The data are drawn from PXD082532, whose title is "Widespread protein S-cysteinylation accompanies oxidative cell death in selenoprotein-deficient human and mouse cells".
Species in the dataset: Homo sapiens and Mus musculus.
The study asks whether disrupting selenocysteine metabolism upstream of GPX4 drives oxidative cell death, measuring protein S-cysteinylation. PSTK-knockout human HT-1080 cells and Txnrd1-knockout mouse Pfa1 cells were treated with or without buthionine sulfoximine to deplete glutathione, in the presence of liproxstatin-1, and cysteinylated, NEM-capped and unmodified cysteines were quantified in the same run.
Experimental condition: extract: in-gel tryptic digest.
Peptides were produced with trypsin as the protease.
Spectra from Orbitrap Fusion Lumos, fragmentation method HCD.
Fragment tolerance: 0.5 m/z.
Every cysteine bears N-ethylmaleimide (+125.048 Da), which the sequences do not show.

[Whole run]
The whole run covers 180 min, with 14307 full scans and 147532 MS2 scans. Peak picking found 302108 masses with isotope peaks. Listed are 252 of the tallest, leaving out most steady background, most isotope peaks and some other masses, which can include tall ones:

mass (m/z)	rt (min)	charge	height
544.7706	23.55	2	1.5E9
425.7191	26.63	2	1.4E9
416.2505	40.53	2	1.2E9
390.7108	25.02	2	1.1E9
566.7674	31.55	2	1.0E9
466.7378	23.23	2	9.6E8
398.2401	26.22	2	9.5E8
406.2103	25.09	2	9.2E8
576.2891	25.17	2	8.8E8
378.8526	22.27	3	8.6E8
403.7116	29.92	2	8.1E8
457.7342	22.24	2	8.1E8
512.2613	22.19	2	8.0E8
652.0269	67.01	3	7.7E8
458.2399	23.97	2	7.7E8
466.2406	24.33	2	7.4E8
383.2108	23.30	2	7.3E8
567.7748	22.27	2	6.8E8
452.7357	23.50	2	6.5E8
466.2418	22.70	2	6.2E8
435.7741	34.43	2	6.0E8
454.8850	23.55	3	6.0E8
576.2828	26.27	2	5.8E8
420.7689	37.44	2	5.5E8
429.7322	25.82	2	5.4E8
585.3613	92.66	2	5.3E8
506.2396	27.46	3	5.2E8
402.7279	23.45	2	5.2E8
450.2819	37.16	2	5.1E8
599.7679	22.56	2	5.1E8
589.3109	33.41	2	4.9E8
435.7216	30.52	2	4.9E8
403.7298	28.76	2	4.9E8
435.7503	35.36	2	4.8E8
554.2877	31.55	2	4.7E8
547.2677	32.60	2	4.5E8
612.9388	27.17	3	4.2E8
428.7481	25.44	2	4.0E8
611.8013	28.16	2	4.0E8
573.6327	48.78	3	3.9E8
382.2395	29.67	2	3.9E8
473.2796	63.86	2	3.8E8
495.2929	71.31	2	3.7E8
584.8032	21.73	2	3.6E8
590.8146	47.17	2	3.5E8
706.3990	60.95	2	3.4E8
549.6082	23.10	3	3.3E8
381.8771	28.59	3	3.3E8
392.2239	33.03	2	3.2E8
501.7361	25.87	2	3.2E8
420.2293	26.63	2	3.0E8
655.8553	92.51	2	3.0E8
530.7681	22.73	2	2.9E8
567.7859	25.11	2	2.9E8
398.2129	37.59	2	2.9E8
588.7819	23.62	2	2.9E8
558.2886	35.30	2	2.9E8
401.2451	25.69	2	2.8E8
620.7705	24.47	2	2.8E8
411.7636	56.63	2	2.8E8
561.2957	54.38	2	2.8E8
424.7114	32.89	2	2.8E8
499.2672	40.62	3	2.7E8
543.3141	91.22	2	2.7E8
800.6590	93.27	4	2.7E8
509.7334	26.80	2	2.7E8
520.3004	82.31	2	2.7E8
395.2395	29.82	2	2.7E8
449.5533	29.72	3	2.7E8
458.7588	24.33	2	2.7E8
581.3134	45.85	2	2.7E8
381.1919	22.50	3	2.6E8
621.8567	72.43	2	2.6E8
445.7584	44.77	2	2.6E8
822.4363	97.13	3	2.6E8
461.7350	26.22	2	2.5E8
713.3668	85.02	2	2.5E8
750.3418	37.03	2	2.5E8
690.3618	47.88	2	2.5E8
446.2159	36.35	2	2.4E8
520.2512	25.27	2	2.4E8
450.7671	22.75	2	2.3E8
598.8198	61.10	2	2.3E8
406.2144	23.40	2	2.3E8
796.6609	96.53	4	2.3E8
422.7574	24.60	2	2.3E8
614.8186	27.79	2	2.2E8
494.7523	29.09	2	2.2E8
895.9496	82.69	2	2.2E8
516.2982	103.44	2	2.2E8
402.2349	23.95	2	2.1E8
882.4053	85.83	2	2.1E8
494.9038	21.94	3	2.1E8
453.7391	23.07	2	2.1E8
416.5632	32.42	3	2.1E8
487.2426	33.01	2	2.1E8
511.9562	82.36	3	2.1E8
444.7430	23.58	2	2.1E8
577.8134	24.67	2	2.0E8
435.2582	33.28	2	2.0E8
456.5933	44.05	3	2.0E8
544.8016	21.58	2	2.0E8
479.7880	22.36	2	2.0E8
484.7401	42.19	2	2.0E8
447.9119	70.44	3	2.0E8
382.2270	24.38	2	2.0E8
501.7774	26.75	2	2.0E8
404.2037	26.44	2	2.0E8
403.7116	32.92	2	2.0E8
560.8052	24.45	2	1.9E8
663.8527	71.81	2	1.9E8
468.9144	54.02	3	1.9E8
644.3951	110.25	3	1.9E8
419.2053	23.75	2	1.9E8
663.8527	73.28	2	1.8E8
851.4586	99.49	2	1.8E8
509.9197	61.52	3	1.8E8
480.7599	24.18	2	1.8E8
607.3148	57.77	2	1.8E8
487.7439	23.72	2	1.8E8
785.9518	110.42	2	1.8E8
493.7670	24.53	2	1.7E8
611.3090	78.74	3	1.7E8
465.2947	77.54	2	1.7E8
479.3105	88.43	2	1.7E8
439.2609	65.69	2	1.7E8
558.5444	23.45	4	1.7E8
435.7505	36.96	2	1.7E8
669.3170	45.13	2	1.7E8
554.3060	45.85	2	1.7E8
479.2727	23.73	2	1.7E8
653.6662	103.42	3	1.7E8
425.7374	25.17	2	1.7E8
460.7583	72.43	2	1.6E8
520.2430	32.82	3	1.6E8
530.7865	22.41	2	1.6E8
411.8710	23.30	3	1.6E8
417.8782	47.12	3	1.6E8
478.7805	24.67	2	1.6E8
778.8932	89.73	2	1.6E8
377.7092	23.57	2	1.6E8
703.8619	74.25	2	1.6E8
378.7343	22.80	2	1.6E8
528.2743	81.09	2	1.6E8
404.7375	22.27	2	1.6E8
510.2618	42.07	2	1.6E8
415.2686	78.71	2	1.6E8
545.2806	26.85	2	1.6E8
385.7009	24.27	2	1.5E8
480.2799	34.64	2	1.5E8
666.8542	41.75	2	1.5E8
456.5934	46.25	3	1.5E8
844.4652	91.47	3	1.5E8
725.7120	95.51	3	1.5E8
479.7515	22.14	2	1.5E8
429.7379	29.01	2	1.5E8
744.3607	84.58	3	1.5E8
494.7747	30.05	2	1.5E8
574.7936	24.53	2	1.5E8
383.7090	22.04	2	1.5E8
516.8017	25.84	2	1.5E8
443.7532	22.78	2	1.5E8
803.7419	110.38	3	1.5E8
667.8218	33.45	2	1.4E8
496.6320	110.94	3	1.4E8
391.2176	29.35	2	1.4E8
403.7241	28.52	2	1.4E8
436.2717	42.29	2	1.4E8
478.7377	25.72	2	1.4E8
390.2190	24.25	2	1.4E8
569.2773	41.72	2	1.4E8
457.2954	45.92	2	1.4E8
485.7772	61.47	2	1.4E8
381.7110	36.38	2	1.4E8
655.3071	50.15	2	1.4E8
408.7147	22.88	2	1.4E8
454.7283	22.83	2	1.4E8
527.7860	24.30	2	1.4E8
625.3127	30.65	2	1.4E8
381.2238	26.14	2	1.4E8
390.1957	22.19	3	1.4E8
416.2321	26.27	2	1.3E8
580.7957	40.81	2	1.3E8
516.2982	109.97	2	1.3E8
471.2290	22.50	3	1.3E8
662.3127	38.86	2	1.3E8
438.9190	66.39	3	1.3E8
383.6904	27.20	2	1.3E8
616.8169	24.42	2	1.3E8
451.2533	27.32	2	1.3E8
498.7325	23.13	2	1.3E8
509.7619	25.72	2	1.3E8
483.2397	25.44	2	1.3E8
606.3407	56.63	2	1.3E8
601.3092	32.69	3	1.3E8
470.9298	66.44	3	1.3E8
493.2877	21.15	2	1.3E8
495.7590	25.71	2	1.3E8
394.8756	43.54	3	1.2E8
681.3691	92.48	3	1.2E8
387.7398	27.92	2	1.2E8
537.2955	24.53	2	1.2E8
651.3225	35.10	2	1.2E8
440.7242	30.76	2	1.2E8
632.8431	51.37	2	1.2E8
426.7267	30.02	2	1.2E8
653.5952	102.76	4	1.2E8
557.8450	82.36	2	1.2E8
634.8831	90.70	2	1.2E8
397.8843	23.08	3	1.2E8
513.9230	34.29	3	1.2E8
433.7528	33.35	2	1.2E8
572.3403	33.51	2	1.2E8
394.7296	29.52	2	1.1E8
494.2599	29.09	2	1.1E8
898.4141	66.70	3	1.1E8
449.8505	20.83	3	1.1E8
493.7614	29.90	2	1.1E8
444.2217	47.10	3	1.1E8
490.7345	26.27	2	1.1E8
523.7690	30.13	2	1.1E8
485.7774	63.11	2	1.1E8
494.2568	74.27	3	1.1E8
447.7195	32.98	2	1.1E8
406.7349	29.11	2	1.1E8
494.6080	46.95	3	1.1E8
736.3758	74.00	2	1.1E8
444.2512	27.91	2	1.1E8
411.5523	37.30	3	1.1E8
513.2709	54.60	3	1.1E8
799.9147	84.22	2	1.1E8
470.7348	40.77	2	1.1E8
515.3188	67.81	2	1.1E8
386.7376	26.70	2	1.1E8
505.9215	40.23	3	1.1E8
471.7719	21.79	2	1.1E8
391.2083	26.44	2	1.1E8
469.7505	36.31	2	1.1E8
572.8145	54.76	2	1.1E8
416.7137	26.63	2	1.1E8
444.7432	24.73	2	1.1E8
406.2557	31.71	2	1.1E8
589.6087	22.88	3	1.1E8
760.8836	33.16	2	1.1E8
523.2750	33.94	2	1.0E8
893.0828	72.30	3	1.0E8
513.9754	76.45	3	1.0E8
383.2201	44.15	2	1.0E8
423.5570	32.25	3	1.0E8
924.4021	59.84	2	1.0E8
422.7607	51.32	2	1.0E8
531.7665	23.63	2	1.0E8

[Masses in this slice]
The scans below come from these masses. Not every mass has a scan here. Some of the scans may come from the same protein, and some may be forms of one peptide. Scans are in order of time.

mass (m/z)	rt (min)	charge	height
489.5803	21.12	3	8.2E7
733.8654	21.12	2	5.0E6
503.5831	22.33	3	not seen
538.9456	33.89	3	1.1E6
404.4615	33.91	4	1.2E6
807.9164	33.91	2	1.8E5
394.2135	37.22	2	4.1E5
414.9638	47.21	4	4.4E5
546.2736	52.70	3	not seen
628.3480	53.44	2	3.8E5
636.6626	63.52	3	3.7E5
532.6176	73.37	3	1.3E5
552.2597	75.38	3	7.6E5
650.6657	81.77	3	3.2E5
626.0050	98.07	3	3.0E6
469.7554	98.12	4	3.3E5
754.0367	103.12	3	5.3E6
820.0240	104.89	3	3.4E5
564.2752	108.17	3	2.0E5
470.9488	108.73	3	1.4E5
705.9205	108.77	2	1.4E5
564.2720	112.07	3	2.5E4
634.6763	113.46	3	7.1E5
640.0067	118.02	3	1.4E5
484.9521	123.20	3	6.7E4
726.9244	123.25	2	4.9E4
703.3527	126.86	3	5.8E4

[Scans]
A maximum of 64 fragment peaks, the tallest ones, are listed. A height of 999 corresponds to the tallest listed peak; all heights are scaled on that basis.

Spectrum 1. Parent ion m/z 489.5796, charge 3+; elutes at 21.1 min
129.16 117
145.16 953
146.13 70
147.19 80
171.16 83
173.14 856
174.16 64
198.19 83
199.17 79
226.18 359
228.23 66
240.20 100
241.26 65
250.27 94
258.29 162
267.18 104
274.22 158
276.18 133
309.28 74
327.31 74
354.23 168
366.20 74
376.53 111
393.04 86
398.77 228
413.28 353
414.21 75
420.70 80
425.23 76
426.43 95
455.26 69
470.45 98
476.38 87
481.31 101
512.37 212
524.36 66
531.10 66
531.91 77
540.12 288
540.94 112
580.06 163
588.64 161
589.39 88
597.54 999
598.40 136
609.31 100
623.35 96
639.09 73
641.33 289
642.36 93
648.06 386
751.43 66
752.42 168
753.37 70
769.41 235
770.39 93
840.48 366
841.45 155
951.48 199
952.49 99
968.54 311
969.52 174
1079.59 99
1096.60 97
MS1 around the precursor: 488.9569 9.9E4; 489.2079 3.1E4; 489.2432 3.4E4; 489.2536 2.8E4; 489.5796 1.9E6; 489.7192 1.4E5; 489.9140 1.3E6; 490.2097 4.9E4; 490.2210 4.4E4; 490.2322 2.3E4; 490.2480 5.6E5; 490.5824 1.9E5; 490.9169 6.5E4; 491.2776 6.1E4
Putative peptide: TATPQQAQEVHEK (firm)
Ions assigned: 129.16 [y1-18], 145.16 [a2], 147.19 [y1], 173.14 [b2], 258.29 [y2-18], 274.22 [b3], 276.18 [y2], 366.20 [y9^3], 398.77 [y10^3], 413.28 [y3], 414.21 [y3 13C], 420.70 [y7^2], 481.31 [b5-18], 512.37 [y4], 597.54 [y10^2], 609.31 [b6-18], 623.35 [y5-18], 639.09 [y11-18^2], 641.33 [y5], 642.36 [y5 13C], 648.06 [y11^2], 751.43 [y6-18], 752.42 [y6-17], 753.37 [y6-17 13C], 769.41 [y6], 770.39 [y6 13C], 840.48 [y7], 841.45 [y7 13C], 951.48 [y8-17], 952.49 [y8-17 13C], 968.54 [y8], 969.52 [y8 13C], 1079.59 [y9-17], 1096.60 [y9]

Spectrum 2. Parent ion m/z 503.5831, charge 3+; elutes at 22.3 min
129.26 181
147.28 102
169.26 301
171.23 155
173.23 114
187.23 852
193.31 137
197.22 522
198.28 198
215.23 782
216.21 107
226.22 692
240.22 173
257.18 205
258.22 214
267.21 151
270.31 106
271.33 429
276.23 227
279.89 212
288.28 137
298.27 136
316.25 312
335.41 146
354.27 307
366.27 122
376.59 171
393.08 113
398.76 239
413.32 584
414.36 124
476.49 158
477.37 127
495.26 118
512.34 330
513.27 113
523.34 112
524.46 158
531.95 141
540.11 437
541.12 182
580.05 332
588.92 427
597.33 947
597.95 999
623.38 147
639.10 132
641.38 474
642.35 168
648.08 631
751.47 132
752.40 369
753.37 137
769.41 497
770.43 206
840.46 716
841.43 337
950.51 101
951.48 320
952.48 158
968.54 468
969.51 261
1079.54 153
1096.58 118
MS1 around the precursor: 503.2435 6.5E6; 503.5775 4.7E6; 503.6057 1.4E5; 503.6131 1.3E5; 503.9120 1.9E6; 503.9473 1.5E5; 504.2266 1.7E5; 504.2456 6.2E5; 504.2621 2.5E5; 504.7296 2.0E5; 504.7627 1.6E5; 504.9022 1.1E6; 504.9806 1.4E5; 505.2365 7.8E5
Relative to scan 1, this peptide measures about 42.01 Da heavier. The peaks in common include that scan's y4, y5, y6, y7, y8, y10^2, y10^3 and y11^2. Shifted by that mass: scan 1's b2 to 215.23, b3 to 316.25.
Putative peptide: (ac)-TATPQQAQEVHEK (good)
Ions assigned: 147.28 [y1], 187.23 [a2], 215.23 [b2], 258.22 [y2-18], 276.23 [y2], 288.28 [a3], 298.27 [b3-18], 316.25 [b3], 335.41 [b6^2], 398.76 [y10^3], 413.32 [y3 or b4], 495.26 [y4-17], 512.34 [y4], 513.27 [y4 13C], 523.34 [b5-18], 597.33 [y10^2], 623.38 [y5-18], 641.38 [y5], 642.35 [y5 13C], 648.08 [y11^2], 751.47 [y6-18], 769.41 [y6], 770.43 [y6 13C], 840.46 [y7], 841.43 [y7 13C], 950.51 [y8-18], 968.54 [y8], 969.51 [y8 13C], 1079.54 [y9-17 or b10-17], 1096.58 [y9 or b10]

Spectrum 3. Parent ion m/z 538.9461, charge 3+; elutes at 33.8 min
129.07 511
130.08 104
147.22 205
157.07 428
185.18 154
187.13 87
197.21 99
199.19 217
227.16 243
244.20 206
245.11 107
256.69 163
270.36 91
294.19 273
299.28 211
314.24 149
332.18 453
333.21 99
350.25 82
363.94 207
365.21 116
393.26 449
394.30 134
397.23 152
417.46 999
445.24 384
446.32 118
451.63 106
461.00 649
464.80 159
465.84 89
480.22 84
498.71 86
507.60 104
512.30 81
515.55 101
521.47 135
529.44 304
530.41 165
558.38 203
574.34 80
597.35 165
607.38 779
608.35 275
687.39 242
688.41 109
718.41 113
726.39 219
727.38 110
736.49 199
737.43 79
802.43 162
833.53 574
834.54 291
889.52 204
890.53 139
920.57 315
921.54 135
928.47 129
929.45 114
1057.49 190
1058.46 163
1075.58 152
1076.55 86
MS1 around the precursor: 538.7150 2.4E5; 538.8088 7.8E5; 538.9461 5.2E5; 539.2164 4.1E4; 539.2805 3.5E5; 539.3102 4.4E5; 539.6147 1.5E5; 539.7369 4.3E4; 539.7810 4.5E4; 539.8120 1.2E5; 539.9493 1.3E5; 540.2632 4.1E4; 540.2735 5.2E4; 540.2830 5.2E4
Putative peptide: RHVFGESDELIGQK (firm)
Ions assigned: 129.07 [y1-18 or a1], 147.22 [y1], 197.21 [b3^2], 294.19 [b2], 299.28 [b5^2], 314.24 [y3-18], 332.18 [y3], 363.94 [b6^2], 365.21 [a3], 393.26 [b3], 394.30 [b3 13C], 445.24 [y4], 446.32 [y4 13C], 464.80 [b8^2], 512.30 [a4], 529.44 [b9^2], 558.38 [y5], 597.35 [b5], 687.39 [y6], 688.41 [y6 13C], 726.39 [b6], 727.38 [b6 13C], 802.43 [y7], 889.52 [y8], 890.53 [y8 13C], 928.47 [b8], 1057.49 [b9], 1075.58 [y10], 1076.55 [y10 13C]

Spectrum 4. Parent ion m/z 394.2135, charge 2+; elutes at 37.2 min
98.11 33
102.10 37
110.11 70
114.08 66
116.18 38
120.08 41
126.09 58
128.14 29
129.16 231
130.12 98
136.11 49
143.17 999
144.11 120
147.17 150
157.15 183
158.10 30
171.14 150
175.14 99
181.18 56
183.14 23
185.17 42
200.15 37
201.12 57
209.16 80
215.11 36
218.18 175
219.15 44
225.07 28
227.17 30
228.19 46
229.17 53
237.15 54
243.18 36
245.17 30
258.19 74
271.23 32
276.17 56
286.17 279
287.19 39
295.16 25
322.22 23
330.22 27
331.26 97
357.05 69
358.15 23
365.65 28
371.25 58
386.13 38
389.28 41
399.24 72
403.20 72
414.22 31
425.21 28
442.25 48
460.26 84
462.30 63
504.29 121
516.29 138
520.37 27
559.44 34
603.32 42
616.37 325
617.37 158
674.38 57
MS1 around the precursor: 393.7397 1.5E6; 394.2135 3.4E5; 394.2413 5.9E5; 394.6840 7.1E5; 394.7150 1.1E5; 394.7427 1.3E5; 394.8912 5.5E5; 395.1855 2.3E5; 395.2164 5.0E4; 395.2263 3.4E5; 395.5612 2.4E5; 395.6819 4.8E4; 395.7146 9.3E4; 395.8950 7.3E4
Putative peptide: (ac)-AAVDLEK (good)
Ions assigned: 114.08 [b1], 129.16 [y1-18], 147.17 [y1], 157.15 [a2], 185.17 [b2], 258.19 [y2-18], 276.17 [y2], 389.28 [y3], 399.24 [b4], 504.29 [y4], 603.32 [y5], 674.38 [y6]

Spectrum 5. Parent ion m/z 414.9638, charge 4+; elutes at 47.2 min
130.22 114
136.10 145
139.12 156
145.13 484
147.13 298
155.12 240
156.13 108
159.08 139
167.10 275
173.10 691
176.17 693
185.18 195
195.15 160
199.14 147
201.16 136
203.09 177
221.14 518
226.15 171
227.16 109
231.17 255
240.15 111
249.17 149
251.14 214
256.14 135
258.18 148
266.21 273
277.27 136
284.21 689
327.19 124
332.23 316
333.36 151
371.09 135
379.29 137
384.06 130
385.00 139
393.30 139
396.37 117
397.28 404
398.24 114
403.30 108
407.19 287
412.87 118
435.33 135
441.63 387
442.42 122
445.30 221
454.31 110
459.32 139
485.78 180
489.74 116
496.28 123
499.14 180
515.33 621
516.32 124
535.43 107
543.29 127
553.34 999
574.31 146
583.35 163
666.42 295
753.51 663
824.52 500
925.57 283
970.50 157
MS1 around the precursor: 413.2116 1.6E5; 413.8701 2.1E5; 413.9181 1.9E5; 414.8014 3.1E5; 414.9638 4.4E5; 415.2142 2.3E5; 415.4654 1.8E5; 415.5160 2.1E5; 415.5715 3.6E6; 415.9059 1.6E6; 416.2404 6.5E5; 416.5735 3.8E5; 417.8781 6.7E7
Putative peptide: (ac)-RHVFGESDELIGQK (speculative)
Ions assigned: 147.13 [y1], 199.14 [b1], 258.18 [y2-17], 332.23 [y3], 385.00 [b6^2], 407.19 [a3], 435.33 [b3], 445.30 [y4 or y8^2], 485.78 [b8^2], 970.50 [b8]

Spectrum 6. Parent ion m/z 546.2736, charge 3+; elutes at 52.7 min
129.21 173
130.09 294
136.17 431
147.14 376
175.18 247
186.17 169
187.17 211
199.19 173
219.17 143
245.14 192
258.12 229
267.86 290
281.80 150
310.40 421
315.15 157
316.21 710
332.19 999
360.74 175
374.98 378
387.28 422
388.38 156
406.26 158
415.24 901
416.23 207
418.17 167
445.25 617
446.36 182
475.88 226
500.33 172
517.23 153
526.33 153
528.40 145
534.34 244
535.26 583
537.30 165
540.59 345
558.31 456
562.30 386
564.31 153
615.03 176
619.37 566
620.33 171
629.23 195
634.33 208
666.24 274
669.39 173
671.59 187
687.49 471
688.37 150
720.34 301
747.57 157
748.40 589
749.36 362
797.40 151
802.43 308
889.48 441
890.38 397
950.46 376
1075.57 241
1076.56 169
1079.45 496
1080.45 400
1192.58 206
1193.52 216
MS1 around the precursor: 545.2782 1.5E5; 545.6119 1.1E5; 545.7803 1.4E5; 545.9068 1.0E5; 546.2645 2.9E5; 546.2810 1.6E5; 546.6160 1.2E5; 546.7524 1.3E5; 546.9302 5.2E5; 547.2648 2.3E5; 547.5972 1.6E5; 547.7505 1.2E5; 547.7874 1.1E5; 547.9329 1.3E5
Putative peptide: none found

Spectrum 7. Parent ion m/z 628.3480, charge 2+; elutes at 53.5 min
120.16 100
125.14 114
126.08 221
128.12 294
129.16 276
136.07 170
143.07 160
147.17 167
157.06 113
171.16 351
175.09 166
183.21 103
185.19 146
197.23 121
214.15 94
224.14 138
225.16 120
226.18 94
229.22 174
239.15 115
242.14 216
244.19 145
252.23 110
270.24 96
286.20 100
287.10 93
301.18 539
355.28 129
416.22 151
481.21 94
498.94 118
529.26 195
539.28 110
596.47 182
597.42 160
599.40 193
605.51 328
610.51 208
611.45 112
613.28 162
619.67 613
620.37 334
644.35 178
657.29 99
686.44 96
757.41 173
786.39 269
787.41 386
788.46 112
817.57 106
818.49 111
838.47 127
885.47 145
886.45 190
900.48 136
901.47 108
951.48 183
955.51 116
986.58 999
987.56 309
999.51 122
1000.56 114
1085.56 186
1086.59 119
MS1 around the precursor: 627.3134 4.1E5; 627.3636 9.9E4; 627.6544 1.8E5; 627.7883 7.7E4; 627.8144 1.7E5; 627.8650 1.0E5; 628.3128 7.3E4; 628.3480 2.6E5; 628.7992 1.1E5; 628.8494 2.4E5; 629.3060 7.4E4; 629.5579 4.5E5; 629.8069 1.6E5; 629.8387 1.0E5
Putative peptide: (ac)-KVTQLDLDGPK (good)
Ions assigned: 143.07 [a1], 147.17 [y1], 171.16 [b1], 242.14 [a2], 244.19 [y2], 252.23 [b2-18], 270.24 [b2], 301.18 [y3], 416.22 [y4], 481.21 [b4-18], 529.26 [y5], 619.67 [parent-18^2], 644.35 [y6], 757.41 [y7], 885.47 [y8], 955.51 [b8], 986.58 [y9], 987.56 [y9 13C], 1085.56 [y10], 1086.59 [y10 13C]

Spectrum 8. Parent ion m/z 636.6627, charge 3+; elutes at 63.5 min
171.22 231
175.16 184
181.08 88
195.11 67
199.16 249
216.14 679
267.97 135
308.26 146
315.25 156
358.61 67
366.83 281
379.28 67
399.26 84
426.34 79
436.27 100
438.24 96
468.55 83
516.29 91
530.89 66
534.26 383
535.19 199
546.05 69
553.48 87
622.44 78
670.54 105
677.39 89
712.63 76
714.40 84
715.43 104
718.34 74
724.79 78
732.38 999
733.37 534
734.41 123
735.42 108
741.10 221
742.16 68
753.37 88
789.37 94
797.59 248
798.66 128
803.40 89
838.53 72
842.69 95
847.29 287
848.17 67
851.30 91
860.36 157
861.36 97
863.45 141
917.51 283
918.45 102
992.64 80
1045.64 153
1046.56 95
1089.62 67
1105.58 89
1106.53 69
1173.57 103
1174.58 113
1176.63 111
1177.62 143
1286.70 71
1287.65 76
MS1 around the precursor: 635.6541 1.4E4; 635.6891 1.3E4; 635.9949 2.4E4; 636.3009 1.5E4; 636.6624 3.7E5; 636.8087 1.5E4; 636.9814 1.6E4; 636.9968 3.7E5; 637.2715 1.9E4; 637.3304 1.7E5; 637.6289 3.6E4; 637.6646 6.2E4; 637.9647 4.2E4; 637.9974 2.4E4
Putative peptide: TNVLGHLQQGGAPTPFDR (firm)
Ions assigned: 175.16 [y1], 199.16 [b2-17], 216.14 [b2], 315.25 [b3], 366.83 [y6^2], 534.26 [y4], 553.48 [b11^2], 622.44 [b6], 712.63 [y13^2], 714.40 [y6-18], 715.43 [y6-17], 718.34 [b7-17], 732.38 [y6], 733.37 [y6 13C], 741.10 [y14^2], 797.59 [y15^2], 803.40 [y7], 847.29 [y16^2], 860.36 [y8], 861.36 [y8 13C], 863.45 [b8], 917.51 [y9], 918.45 [y9 13C], 1045.64 [y10], 1046.56 [y10 13C], 1105.58 [b11], 1106.53 [b11 13C], 1173.57 [y11], 1176.63 [b12], 1286.70 [y12]

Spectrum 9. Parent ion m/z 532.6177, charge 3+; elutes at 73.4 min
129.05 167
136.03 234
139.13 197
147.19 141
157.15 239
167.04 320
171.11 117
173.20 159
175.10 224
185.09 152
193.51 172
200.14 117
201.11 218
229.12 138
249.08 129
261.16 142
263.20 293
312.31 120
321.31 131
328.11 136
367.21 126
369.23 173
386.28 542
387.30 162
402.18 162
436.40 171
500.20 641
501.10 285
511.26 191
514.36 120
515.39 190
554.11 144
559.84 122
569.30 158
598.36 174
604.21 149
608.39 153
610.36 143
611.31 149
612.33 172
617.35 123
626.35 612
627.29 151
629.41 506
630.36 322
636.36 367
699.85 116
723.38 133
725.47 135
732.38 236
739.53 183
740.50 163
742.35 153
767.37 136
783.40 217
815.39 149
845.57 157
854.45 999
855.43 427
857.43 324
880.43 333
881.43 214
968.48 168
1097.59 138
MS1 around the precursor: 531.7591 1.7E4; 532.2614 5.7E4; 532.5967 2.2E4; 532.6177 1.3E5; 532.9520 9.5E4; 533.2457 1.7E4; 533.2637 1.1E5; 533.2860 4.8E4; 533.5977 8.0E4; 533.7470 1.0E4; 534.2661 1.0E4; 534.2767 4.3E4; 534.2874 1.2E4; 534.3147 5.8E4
Putative peptide: (ac)-KGVEGLIDIENPNR (tentative)
Ions assigned: 157.15 [y1-18], 171.11 [b1], 175.10 [y1], 200.14 [a2], 369.23 [y3-17], 386.28 [y3], 387.30 [y3 13C], 500.20 [y4], 501.10 [y4 13C], 598.36 [a6], 608.39 [b6-18], 611.31 [y5-18], 612.33 [y5-17], 626.35 [b6], 627.29 [b6 13C], 629.41 [y5], 739.53 [b7], 742.35 [y6], 854.45 [b8], 855.43 [b8 13C], 857.43 [y7]

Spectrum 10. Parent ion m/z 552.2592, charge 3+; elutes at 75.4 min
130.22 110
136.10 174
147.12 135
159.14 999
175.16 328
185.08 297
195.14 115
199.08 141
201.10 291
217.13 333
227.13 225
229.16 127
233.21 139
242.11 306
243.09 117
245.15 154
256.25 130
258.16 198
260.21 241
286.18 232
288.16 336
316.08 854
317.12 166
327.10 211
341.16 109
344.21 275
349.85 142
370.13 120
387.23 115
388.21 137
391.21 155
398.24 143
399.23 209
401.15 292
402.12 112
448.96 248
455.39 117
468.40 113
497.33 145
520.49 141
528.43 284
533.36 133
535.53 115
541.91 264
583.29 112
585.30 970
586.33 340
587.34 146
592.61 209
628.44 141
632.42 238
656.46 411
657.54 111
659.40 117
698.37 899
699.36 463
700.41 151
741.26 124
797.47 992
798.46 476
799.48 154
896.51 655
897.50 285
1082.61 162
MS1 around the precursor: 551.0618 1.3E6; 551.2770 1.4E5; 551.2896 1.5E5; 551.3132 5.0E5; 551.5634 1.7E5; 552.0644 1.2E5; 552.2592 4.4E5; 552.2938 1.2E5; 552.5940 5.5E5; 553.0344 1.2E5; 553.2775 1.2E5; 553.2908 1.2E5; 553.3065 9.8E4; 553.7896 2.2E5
Putative peptide: DCGATWVVLGHSER (firm)
Ions assigned: 159.14 [imm. W], 175.16 [y1], 286.18 [y2-18], 316.08 [a2], 344.21 [b2], 349.85 [y6^2], 391.21 [y3], 399.23 [y7^2], 401.15 [b3], 402.12 [b3 13C], 448.96 [y8^2], 528.43 [y4], 541.91 [y9^2], 585.30 [y5], 586.33 [y5 13C], 592.61 [y10^2], 656.46 [y12^2], 698.37 [y6], 699.36 [y6 13C], 741.26 [b6-18 or b13^2], 797.47 [y7], 798.46 [y7 13C], 896.51 [y8], 897.50 [y8 13C], 1082.61 [y9]

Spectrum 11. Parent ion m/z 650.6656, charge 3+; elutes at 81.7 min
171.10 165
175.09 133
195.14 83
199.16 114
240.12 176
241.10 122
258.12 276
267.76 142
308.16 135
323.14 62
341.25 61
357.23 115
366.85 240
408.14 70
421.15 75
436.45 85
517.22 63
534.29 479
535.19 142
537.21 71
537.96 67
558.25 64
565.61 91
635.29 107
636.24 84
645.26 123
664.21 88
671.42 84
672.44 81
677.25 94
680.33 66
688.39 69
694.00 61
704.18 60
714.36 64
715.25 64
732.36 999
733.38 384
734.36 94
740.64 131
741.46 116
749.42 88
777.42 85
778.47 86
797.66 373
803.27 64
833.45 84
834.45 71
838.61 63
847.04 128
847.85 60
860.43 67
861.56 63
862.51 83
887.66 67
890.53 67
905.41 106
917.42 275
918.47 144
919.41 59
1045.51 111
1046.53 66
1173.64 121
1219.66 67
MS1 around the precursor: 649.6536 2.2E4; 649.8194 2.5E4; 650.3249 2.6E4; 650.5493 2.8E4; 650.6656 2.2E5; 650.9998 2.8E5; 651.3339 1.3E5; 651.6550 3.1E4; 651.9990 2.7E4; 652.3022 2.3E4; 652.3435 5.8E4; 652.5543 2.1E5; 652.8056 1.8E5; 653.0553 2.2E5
Against scan 8, the neutral mass is about 42.01 Da heavier. Shared peaks include scan 8's y6^2, y7, y8, y9, y10, y11, y15^2 and y16^2. Moved by the same mass: scan 8's b2 to 258.12, b3 to 357.23, b6 to 664.21, b8 to 905.41.
Putative peptide: (ac)-TNVLGHLQQGGAPTPFDR (fair)
Ions assigned: 175.09 [y1], 240.12 [b2-18], 258.12 [b2], 267.76 [y4^2], 357.23 [b3], 366.85 [y6^2], 534.29 [y4], 535.19 [y4 13C], 635.29 [y5], 664.21 [b6], 714.36 [y6-18], 715.25 [y6-17], 732.36 [y6], 733.38 [y6 13C], 749.42 [a7], 777.42 [b7], 797.66 [y15^2], 803.27 [y7], 847.04 [y16^2], 860.43 [y8], 905.41 [b8], 917.42 [y9], 918.47 [y9 13C], 1045.51 [y10], 1046.53 [y10 13C], 1173.64 [y11]

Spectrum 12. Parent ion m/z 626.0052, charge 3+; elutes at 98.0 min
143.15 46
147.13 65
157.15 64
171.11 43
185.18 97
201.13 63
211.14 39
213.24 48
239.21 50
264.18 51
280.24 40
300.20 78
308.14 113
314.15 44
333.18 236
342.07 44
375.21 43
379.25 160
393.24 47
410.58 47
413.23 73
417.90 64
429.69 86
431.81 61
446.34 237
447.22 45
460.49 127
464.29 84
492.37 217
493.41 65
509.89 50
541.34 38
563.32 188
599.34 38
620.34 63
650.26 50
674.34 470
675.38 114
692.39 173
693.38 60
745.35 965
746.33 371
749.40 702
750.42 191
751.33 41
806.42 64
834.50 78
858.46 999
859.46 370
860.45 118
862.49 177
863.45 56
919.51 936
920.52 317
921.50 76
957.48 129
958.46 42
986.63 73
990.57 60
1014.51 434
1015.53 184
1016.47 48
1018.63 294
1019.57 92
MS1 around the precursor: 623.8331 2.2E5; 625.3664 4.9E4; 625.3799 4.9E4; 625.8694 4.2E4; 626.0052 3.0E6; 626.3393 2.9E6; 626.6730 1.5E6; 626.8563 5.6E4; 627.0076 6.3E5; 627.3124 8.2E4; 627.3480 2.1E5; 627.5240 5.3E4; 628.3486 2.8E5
Putative peptide: VAHALAEGLGVIACIGEK (firm)
Ions assigned: 143.15 [a2], 147.13 [y1], 171.11 [b2], 280.24 [a3], 308.14 [b3], 333.18 [y3], 375.21 [b8^2], 379.25 [b4], 429.69 [y7^2], 431.81 [b9^2], 446.34 [y4], 447.22 [y4 13C], 460.49 [b10^2], 464.29 [a5], 492.37 [b5], 493.41 [b5 13C], 509.89 [b11^2], 563.32 [b6], 674.34 [y5], 675.38 [y5 13C], 692.39 [b7], 693.38 [b7 13C], 745.35 [y6], 746.33 [y6 13C], 749.40 [b8 or y14^2], 858.46 [y7], 859.46 [y7 13C], 862.49 [b9], 863.45 [b9 13C], 919.51 [b10], 920.52 [b10 13C], 957.48 [y8], 958.46 [y8 13C], 1014.51 [y9], 1015.53 [y9 13C], 1018.63 [b11], 1019.57 [b11 13C]

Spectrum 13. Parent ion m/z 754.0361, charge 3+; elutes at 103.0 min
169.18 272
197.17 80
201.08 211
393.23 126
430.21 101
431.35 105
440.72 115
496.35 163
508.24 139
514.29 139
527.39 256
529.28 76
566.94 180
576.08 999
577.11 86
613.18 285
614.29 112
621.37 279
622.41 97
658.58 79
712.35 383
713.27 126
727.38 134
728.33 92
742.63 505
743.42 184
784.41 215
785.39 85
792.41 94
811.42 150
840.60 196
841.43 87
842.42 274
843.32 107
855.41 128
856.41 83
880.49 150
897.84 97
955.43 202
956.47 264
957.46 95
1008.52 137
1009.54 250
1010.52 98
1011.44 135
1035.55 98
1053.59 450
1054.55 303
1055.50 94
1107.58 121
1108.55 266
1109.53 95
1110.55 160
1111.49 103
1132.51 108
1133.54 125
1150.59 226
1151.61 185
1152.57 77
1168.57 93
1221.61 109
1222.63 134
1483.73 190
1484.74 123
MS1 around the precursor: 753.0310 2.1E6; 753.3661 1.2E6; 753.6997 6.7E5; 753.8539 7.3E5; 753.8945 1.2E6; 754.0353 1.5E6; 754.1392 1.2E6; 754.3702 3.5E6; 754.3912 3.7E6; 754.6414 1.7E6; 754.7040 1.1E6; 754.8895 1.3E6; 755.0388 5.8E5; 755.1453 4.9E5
Putative peptide: VPADTEVVCAPPTAYIDFAR (firm)
Ions assigned: 169.18 [a2], 197.17 [b2], 393.23 [y3], 508.24 [y4], 527.39 [y9^2], 566.94 [y10-18^2], 576.08 [y10^2], 613.18 [b6], 614.29 [b6 13C], 621.37 [y5], 622.41 [y5 13C], 712.35 [b7], 713.27 [b7 13C], 784.41 [y6], 785.39 [y6 13C], 811.42 [b8], 855.41 [y7], 856.41 [y7 13C], 956.47 [y8], 957.46 [y8 13C], 1011.44 [a9], 1035.55 [y9-18], 1053.59 [y9], 1054.55 [y9 13C], 1110.55 [b10], 1111.49 [b10 13C], 1133.54 [y10-17], 1150.59 [y10], 1151.61 [y10 13C], 1221.61 [y11]

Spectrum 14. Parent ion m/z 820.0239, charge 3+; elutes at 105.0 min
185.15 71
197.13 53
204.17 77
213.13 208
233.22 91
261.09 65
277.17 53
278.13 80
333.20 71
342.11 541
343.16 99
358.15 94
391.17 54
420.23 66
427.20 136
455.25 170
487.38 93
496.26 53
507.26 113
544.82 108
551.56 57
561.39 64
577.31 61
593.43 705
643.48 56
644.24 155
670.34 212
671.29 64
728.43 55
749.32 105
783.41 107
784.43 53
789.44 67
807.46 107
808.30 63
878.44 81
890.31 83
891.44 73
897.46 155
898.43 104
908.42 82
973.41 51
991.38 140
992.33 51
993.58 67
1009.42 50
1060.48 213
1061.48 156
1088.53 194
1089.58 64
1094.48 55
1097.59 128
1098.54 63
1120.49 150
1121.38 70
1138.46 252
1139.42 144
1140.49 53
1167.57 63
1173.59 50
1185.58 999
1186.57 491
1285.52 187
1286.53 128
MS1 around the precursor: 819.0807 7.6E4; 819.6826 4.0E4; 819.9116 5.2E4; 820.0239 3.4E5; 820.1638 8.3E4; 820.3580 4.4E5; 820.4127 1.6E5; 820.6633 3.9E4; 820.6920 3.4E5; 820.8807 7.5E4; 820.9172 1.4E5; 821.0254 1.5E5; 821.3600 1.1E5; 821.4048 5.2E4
Putative peptide: CHDYYTTEFLYNLYSSEGK (firm)
Ions assigned: 204.17 [y2], 333.20 [y3], 420.23 [y4], 507.26 [y5], 643.48 [b9^2], 644.24 [b4], 670.34 [y6], 671.29 [y6 13C], 783.41 [y7], 784.43 [y7 13C], 890.31 [b6-18], 897.46 [y8], 898.43 [y8 13C], 908.42 [b6 or y15^2], 991.38 [b7-18], 992.33 [b7-18 13C], 1009.42 [b7], 1060.48 [y9], 1061.48 [y9 13C], 1120.49 [b8-18], 1121.38 [b8-18 13C], 1138.46 [b8], 1139.42 [b8 13C], 1173.59 [y10], 1285.52 [b9], 1286.53 [b9 13C]

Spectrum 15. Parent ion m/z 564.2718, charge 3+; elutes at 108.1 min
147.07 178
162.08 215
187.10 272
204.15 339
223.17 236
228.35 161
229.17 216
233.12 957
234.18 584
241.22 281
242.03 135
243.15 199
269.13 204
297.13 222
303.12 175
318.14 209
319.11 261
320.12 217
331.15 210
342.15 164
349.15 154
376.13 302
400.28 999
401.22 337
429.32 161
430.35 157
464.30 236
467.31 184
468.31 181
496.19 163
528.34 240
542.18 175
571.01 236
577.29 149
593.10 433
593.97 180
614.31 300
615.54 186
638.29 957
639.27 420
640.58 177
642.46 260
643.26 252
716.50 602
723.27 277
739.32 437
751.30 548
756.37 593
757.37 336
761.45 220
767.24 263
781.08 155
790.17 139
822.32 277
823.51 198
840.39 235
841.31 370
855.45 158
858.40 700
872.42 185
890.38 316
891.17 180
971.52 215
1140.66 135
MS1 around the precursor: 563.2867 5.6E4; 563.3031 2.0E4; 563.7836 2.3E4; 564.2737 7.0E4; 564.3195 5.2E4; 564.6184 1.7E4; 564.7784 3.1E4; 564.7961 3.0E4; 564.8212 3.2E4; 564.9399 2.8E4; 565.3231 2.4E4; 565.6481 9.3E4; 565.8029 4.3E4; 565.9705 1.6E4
Putative peptide: CFFDIAINNQPAGR (firm)
Ions assigned: 303.12 [y3], 376.13 [b2], 400.28 [y4], 401.22 [y4 13C], 528.34 [y5], 638.29 [b4], 639.27 [b4 13C], 642.46 [y6], 751.30 [b5], 756.37 [y7], 757.37 [y7 13C], 822.32 [b6]

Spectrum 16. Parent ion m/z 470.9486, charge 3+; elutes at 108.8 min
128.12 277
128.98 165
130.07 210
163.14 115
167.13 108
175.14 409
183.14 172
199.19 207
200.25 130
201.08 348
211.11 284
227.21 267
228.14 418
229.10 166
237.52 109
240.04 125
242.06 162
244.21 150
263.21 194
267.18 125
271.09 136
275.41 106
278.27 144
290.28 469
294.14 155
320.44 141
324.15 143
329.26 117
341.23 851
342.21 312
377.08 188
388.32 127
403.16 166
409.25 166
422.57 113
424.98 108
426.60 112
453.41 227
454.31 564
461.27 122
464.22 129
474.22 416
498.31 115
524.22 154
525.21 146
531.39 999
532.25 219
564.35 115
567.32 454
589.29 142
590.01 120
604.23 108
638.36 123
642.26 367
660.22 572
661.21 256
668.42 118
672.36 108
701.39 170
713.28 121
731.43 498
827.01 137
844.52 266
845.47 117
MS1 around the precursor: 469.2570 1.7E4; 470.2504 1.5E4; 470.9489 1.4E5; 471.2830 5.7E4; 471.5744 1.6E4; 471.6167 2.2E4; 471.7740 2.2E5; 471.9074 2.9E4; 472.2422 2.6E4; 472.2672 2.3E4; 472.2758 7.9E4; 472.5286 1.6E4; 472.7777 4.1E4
Putative peptide: LNIIIIAEGAIDR (firm)
Ions assigned: 175.14 [y1], 211.11 [b2-17], 228.14 [b2], 290.28 [y2], 341.23 [b3], 403.16 [y3], 454.31 [b4], 474.22 [y4], 531.39 [y5], 532.25 [y5 13C], 567.32 [b5], 660.22 [y6], 661.21 [y6 13C], 731.43 [y7], 844.52 [y8], 845.47 [y8 13C]

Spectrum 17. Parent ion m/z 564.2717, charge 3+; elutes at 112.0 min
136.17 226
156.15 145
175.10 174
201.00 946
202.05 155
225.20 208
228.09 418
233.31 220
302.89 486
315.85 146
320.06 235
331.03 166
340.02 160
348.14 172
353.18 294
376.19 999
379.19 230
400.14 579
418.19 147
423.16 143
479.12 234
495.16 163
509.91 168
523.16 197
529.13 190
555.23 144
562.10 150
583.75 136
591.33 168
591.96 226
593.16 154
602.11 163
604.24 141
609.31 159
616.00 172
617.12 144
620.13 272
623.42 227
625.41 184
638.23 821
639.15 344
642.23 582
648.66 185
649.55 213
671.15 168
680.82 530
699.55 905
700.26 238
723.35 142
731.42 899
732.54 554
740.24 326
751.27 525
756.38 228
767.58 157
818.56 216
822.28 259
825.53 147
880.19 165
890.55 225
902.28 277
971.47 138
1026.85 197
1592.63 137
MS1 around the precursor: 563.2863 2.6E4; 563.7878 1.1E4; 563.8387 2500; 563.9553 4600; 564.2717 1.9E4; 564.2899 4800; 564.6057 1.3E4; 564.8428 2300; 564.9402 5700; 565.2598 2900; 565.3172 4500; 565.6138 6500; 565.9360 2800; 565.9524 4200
Same precursor as scan 15, but 4 min later. The peaks in common include scan 15's b2, b4, b5, b6, y3, y4, y6 and y7.
Putative peptide: CFFDIAINNQPAGR (firm)
Ions assigned: 175.10 [y1], 201.00 [a1], 302.89 [y3], 348.14 [a2], 376.19 [b2], 400.14 [y4], 495.16 [a3], 523.16 [b3], 620.13 [b4-18], 638.23 [b4], 639.15 [b4 13C], 642.23 [y6], 751.27 [b5], 756.38 [y7], 822.28 [b6]

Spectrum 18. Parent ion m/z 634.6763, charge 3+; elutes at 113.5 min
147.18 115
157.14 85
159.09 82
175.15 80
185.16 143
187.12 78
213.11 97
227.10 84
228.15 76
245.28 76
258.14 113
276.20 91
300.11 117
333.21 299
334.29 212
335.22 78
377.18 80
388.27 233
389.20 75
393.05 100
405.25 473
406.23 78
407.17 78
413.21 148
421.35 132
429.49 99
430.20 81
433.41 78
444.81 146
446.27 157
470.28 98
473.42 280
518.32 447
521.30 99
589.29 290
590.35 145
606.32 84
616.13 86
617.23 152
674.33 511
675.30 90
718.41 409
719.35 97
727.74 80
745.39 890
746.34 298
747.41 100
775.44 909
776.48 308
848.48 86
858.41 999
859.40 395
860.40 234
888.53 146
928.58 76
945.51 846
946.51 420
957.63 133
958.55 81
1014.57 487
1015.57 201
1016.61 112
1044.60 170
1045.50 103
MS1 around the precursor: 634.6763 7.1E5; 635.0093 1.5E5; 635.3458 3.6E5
Relative to scan 12, the neutral mass is about 26.01 Da heavier. The peaks in common include scan 12's y1, y3, y4, y5, y6, y7, y8 and y9. Shifted by that mass, divided by the ion's charge: that scan's b4 to 405.25, b5 to 518.32, b6 to 589.29, b7 to 718.41, b8^2 to 388.27.
Putative peptide: (+26)-VAHALAEGLGVIACIGEK (fair)
Ions assigned: 147.18 [y1], 258.14 [y2-18], 276.20 [y2], 333.21 [y3], 388.27 [b8^2], 405.25 [b4], 406.23 [b4 13C], 444.81 [b9^2], 446.27 [y4], 473.42 [b10^2], 518.32 [b5], 589.29 [b6], 590.35 [b6 13C], 674.33 [y5], 675.30 [y5 13C], 718.41 [b7], 719.35 [b7 13C], 745.39 [y6], 746.34 [y6 13C], 775.44 [b8], 776.48 [b8 13C], 858.41 [y7], 859.40 [y7 13C], 888.53 [b9], 945.51 [b10], 946.51 [b10 13C], 957.63 [y8], 958.55 [y8 13C], 1014.57 [y9], 1015.57 [y9 13C], 1044.60 [b11], 1045.50 [b11 13C]

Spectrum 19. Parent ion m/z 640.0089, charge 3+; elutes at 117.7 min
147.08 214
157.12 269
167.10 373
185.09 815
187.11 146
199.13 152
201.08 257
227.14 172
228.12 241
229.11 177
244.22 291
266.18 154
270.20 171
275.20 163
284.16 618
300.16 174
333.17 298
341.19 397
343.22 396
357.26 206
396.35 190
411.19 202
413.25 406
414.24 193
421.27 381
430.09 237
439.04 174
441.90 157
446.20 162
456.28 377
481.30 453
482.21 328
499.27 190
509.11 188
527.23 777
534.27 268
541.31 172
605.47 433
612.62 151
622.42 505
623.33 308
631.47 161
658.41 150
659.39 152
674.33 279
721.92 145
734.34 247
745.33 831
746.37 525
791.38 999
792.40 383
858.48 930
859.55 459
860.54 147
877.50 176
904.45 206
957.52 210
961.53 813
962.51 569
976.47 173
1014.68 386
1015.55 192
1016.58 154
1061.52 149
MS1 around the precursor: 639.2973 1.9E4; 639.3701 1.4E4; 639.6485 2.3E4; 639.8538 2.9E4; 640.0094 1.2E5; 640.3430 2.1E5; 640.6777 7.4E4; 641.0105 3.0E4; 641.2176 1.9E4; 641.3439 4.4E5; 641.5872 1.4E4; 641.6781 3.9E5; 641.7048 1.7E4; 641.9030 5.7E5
Relative to scan 12, the neutral mass is about 42.01 Da heavier. Shared peaks include scan 12's y1, y3, y4, y5, y6, y7, y8 and y9. Moved by the same mass, divided by the ion's charge: that scan's b4 to 421.27, b5 to 534.27, b6 to 605.47, b7 to 734.34, b8^2 to 396.35.
Putative peptide: (ac)-VAHALAEGLGVIACIGEK (tentative)
Ions assigned: 147.08 [y1], 167.10 [y3^2], 185.09 [a2], 333.17 [y3], 396.35 [b8^2], 421.27 [b4], 446.20 [y4], 481.30 [b10^2], 534.27 [b5], 605.47 [b6], 674.33 [y5], 734.34 [b7], 745.33 [y6], 746.37 [y6 13C], 791.38 [b8], 792.40 [b8 13C], 858.48 [y7], 859.55 [y7 13C], 877.50 [b17-18^2], 904.45 [b9], 957.52 [y8], 961.53 [b10], 962.51 [b10 13C], 1014.68 [y9], 1015.55 [y9 13C]

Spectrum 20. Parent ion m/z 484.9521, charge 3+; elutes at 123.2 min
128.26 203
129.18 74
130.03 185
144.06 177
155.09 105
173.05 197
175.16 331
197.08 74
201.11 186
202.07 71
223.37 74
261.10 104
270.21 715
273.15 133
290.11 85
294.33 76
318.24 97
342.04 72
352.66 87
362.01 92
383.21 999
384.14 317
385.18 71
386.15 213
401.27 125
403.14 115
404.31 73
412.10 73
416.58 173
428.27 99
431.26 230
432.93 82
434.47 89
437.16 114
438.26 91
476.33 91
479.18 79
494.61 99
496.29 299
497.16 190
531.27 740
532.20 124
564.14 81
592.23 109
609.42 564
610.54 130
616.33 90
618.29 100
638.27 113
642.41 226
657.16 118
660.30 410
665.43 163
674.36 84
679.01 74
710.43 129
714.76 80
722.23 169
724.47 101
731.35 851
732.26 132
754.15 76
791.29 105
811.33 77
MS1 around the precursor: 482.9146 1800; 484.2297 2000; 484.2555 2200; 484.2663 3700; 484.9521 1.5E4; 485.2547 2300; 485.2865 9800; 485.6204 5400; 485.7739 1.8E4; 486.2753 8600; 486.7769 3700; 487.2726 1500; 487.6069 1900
Compared with scan 16, this peptide measures about 42.01 Da heavier. Recurring here: scan 16's y1, y2, y3, y5, y6 and y7. Shifted by that mass: that scan's b2 to 270.21, b3 to 383.21, b4 to 496.29, b5 to 609.42.
Putative peptide: (ac)-LNIIIIAEGAIDR (good)
Ions assigned: 175.16 [y1], 270.21 [b2], 273.15 [y2-17], 290.11 [y2], 362.01 [b6^2], 383.21 [b3], 384.14 [b3 13C], 386.15 [y3-17], 403.14 [y3], 496.29 [b4], 531.27 [y5], 532.20 [y5 13C], 609.42 [b5], 610.54 [b5 13C], 660.30 [y6], 731.35 [y7], 732.26 [y7 13C]

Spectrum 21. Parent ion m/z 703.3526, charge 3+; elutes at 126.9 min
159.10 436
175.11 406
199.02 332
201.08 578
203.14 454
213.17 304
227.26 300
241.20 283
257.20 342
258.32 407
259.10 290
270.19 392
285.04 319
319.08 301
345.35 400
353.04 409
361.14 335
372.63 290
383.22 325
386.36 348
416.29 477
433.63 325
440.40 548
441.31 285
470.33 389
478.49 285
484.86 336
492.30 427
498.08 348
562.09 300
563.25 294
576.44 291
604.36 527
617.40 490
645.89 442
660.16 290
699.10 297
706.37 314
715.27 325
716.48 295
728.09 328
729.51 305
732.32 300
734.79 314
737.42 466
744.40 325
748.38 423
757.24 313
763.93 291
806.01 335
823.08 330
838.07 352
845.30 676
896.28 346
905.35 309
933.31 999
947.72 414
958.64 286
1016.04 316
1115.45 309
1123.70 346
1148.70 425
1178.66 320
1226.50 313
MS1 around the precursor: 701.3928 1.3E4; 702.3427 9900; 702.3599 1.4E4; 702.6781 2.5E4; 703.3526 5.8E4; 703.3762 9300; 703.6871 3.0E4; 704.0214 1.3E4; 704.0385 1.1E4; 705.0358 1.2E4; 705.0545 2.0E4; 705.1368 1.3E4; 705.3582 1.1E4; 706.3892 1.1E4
Putative peptide: none found

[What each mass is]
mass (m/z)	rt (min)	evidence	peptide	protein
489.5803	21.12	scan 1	TATPQQAQEVHEK	TPI1
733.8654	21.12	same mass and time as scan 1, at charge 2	TATPQQAQEVHEK	TPI1
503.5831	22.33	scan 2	(ac)-TATPQQAQEVHEK	TPI1
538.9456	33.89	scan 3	RHVFGESDELIGQK	TPI1
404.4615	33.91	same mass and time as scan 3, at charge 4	RHVFGESDELIGQK	TPI1
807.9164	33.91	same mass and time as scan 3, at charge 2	RHVFGESDELIGQK	TPI1
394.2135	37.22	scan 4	(ac)-AAVDLEK	PFKL
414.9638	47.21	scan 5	(ac)-RHVFGESDELIGQK (only a guess)	TPI1, if the peptide is right
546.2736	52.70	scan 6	not assigned	-
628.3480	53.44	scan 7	(ac)-KVTQLDLDGPK	PDAP1
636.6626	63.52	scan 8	TNVLGHLQQGGAPTPFDR	PFKL
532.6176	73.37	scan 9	(ac)-KGVEGLIDIENPNR (uncertain)	PDAP1, if the peptide is right
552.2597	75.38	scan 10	DCGATWVVLGHSER	TPI1
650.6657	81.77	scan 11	(ac)-TNVLGHLQQGGAPTPFDR (uncertain)	PFKL, if the peptide is right
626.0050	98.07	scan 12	VAHALAEGLGVIACIGEK	TPI1
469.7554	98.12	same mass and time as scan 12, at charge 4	VAHALAEGLGVIACIGEK	TPI1
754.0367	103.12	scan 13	VPADTEVVCAPPTAYIDFAR	TPI1
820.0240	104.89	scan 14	CHDYYTTEFLYNLYSSEGK	PFKL
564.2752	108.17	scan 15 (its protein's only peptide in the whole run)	CFFDIAINNQPAGR	PPIG (rests on one peptide)
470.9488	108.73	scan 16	LNIIIIAEGAIDR	PFKL
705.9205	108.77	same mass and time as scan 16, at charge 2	LNIIIIAEGAIDR	PFKL
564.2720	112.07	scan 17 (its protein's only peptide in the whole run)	CFFDIAINNQPAGR	PPIG (rests on one peptide)
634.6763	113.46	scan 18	(+26)-VAHALAEGLGVIACIGEK (uncertain)	TPI1, if the peptide is right
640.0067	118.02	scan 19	(ac)-VAHALAEGLGVIACIGEK (uncertain)	TPI1, if the peptide is right
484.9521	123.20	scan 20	(ac)-LNIIIIAEGAIDR	PFKL
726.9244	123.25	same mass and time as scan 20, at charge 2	(ac)-LNIIIIAEGAIDR	PFKL
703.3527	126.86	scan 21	not assigned	-

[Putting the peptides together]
- Scans 1, 2, 3, 10, 12 and 13: 5 peptides of Triosephosphate isomerase (TPI1, P60174, Homo sapiens). These scans cover residues 34-53, 86-131 and 176-188 of its 249 residues. Scans 5, 18 and 19 may belong here too.
- Scans 4, 8, 14, 16 and 20: 4 peptides of ATP-dependent 6-phosphofructokinase, liver type (PFKL, P17858, Homo sapiens). These scans cover residues 2-8, 257-269, 630-648 and 655-672 of its 780 residues. Scan 11 may belong here too.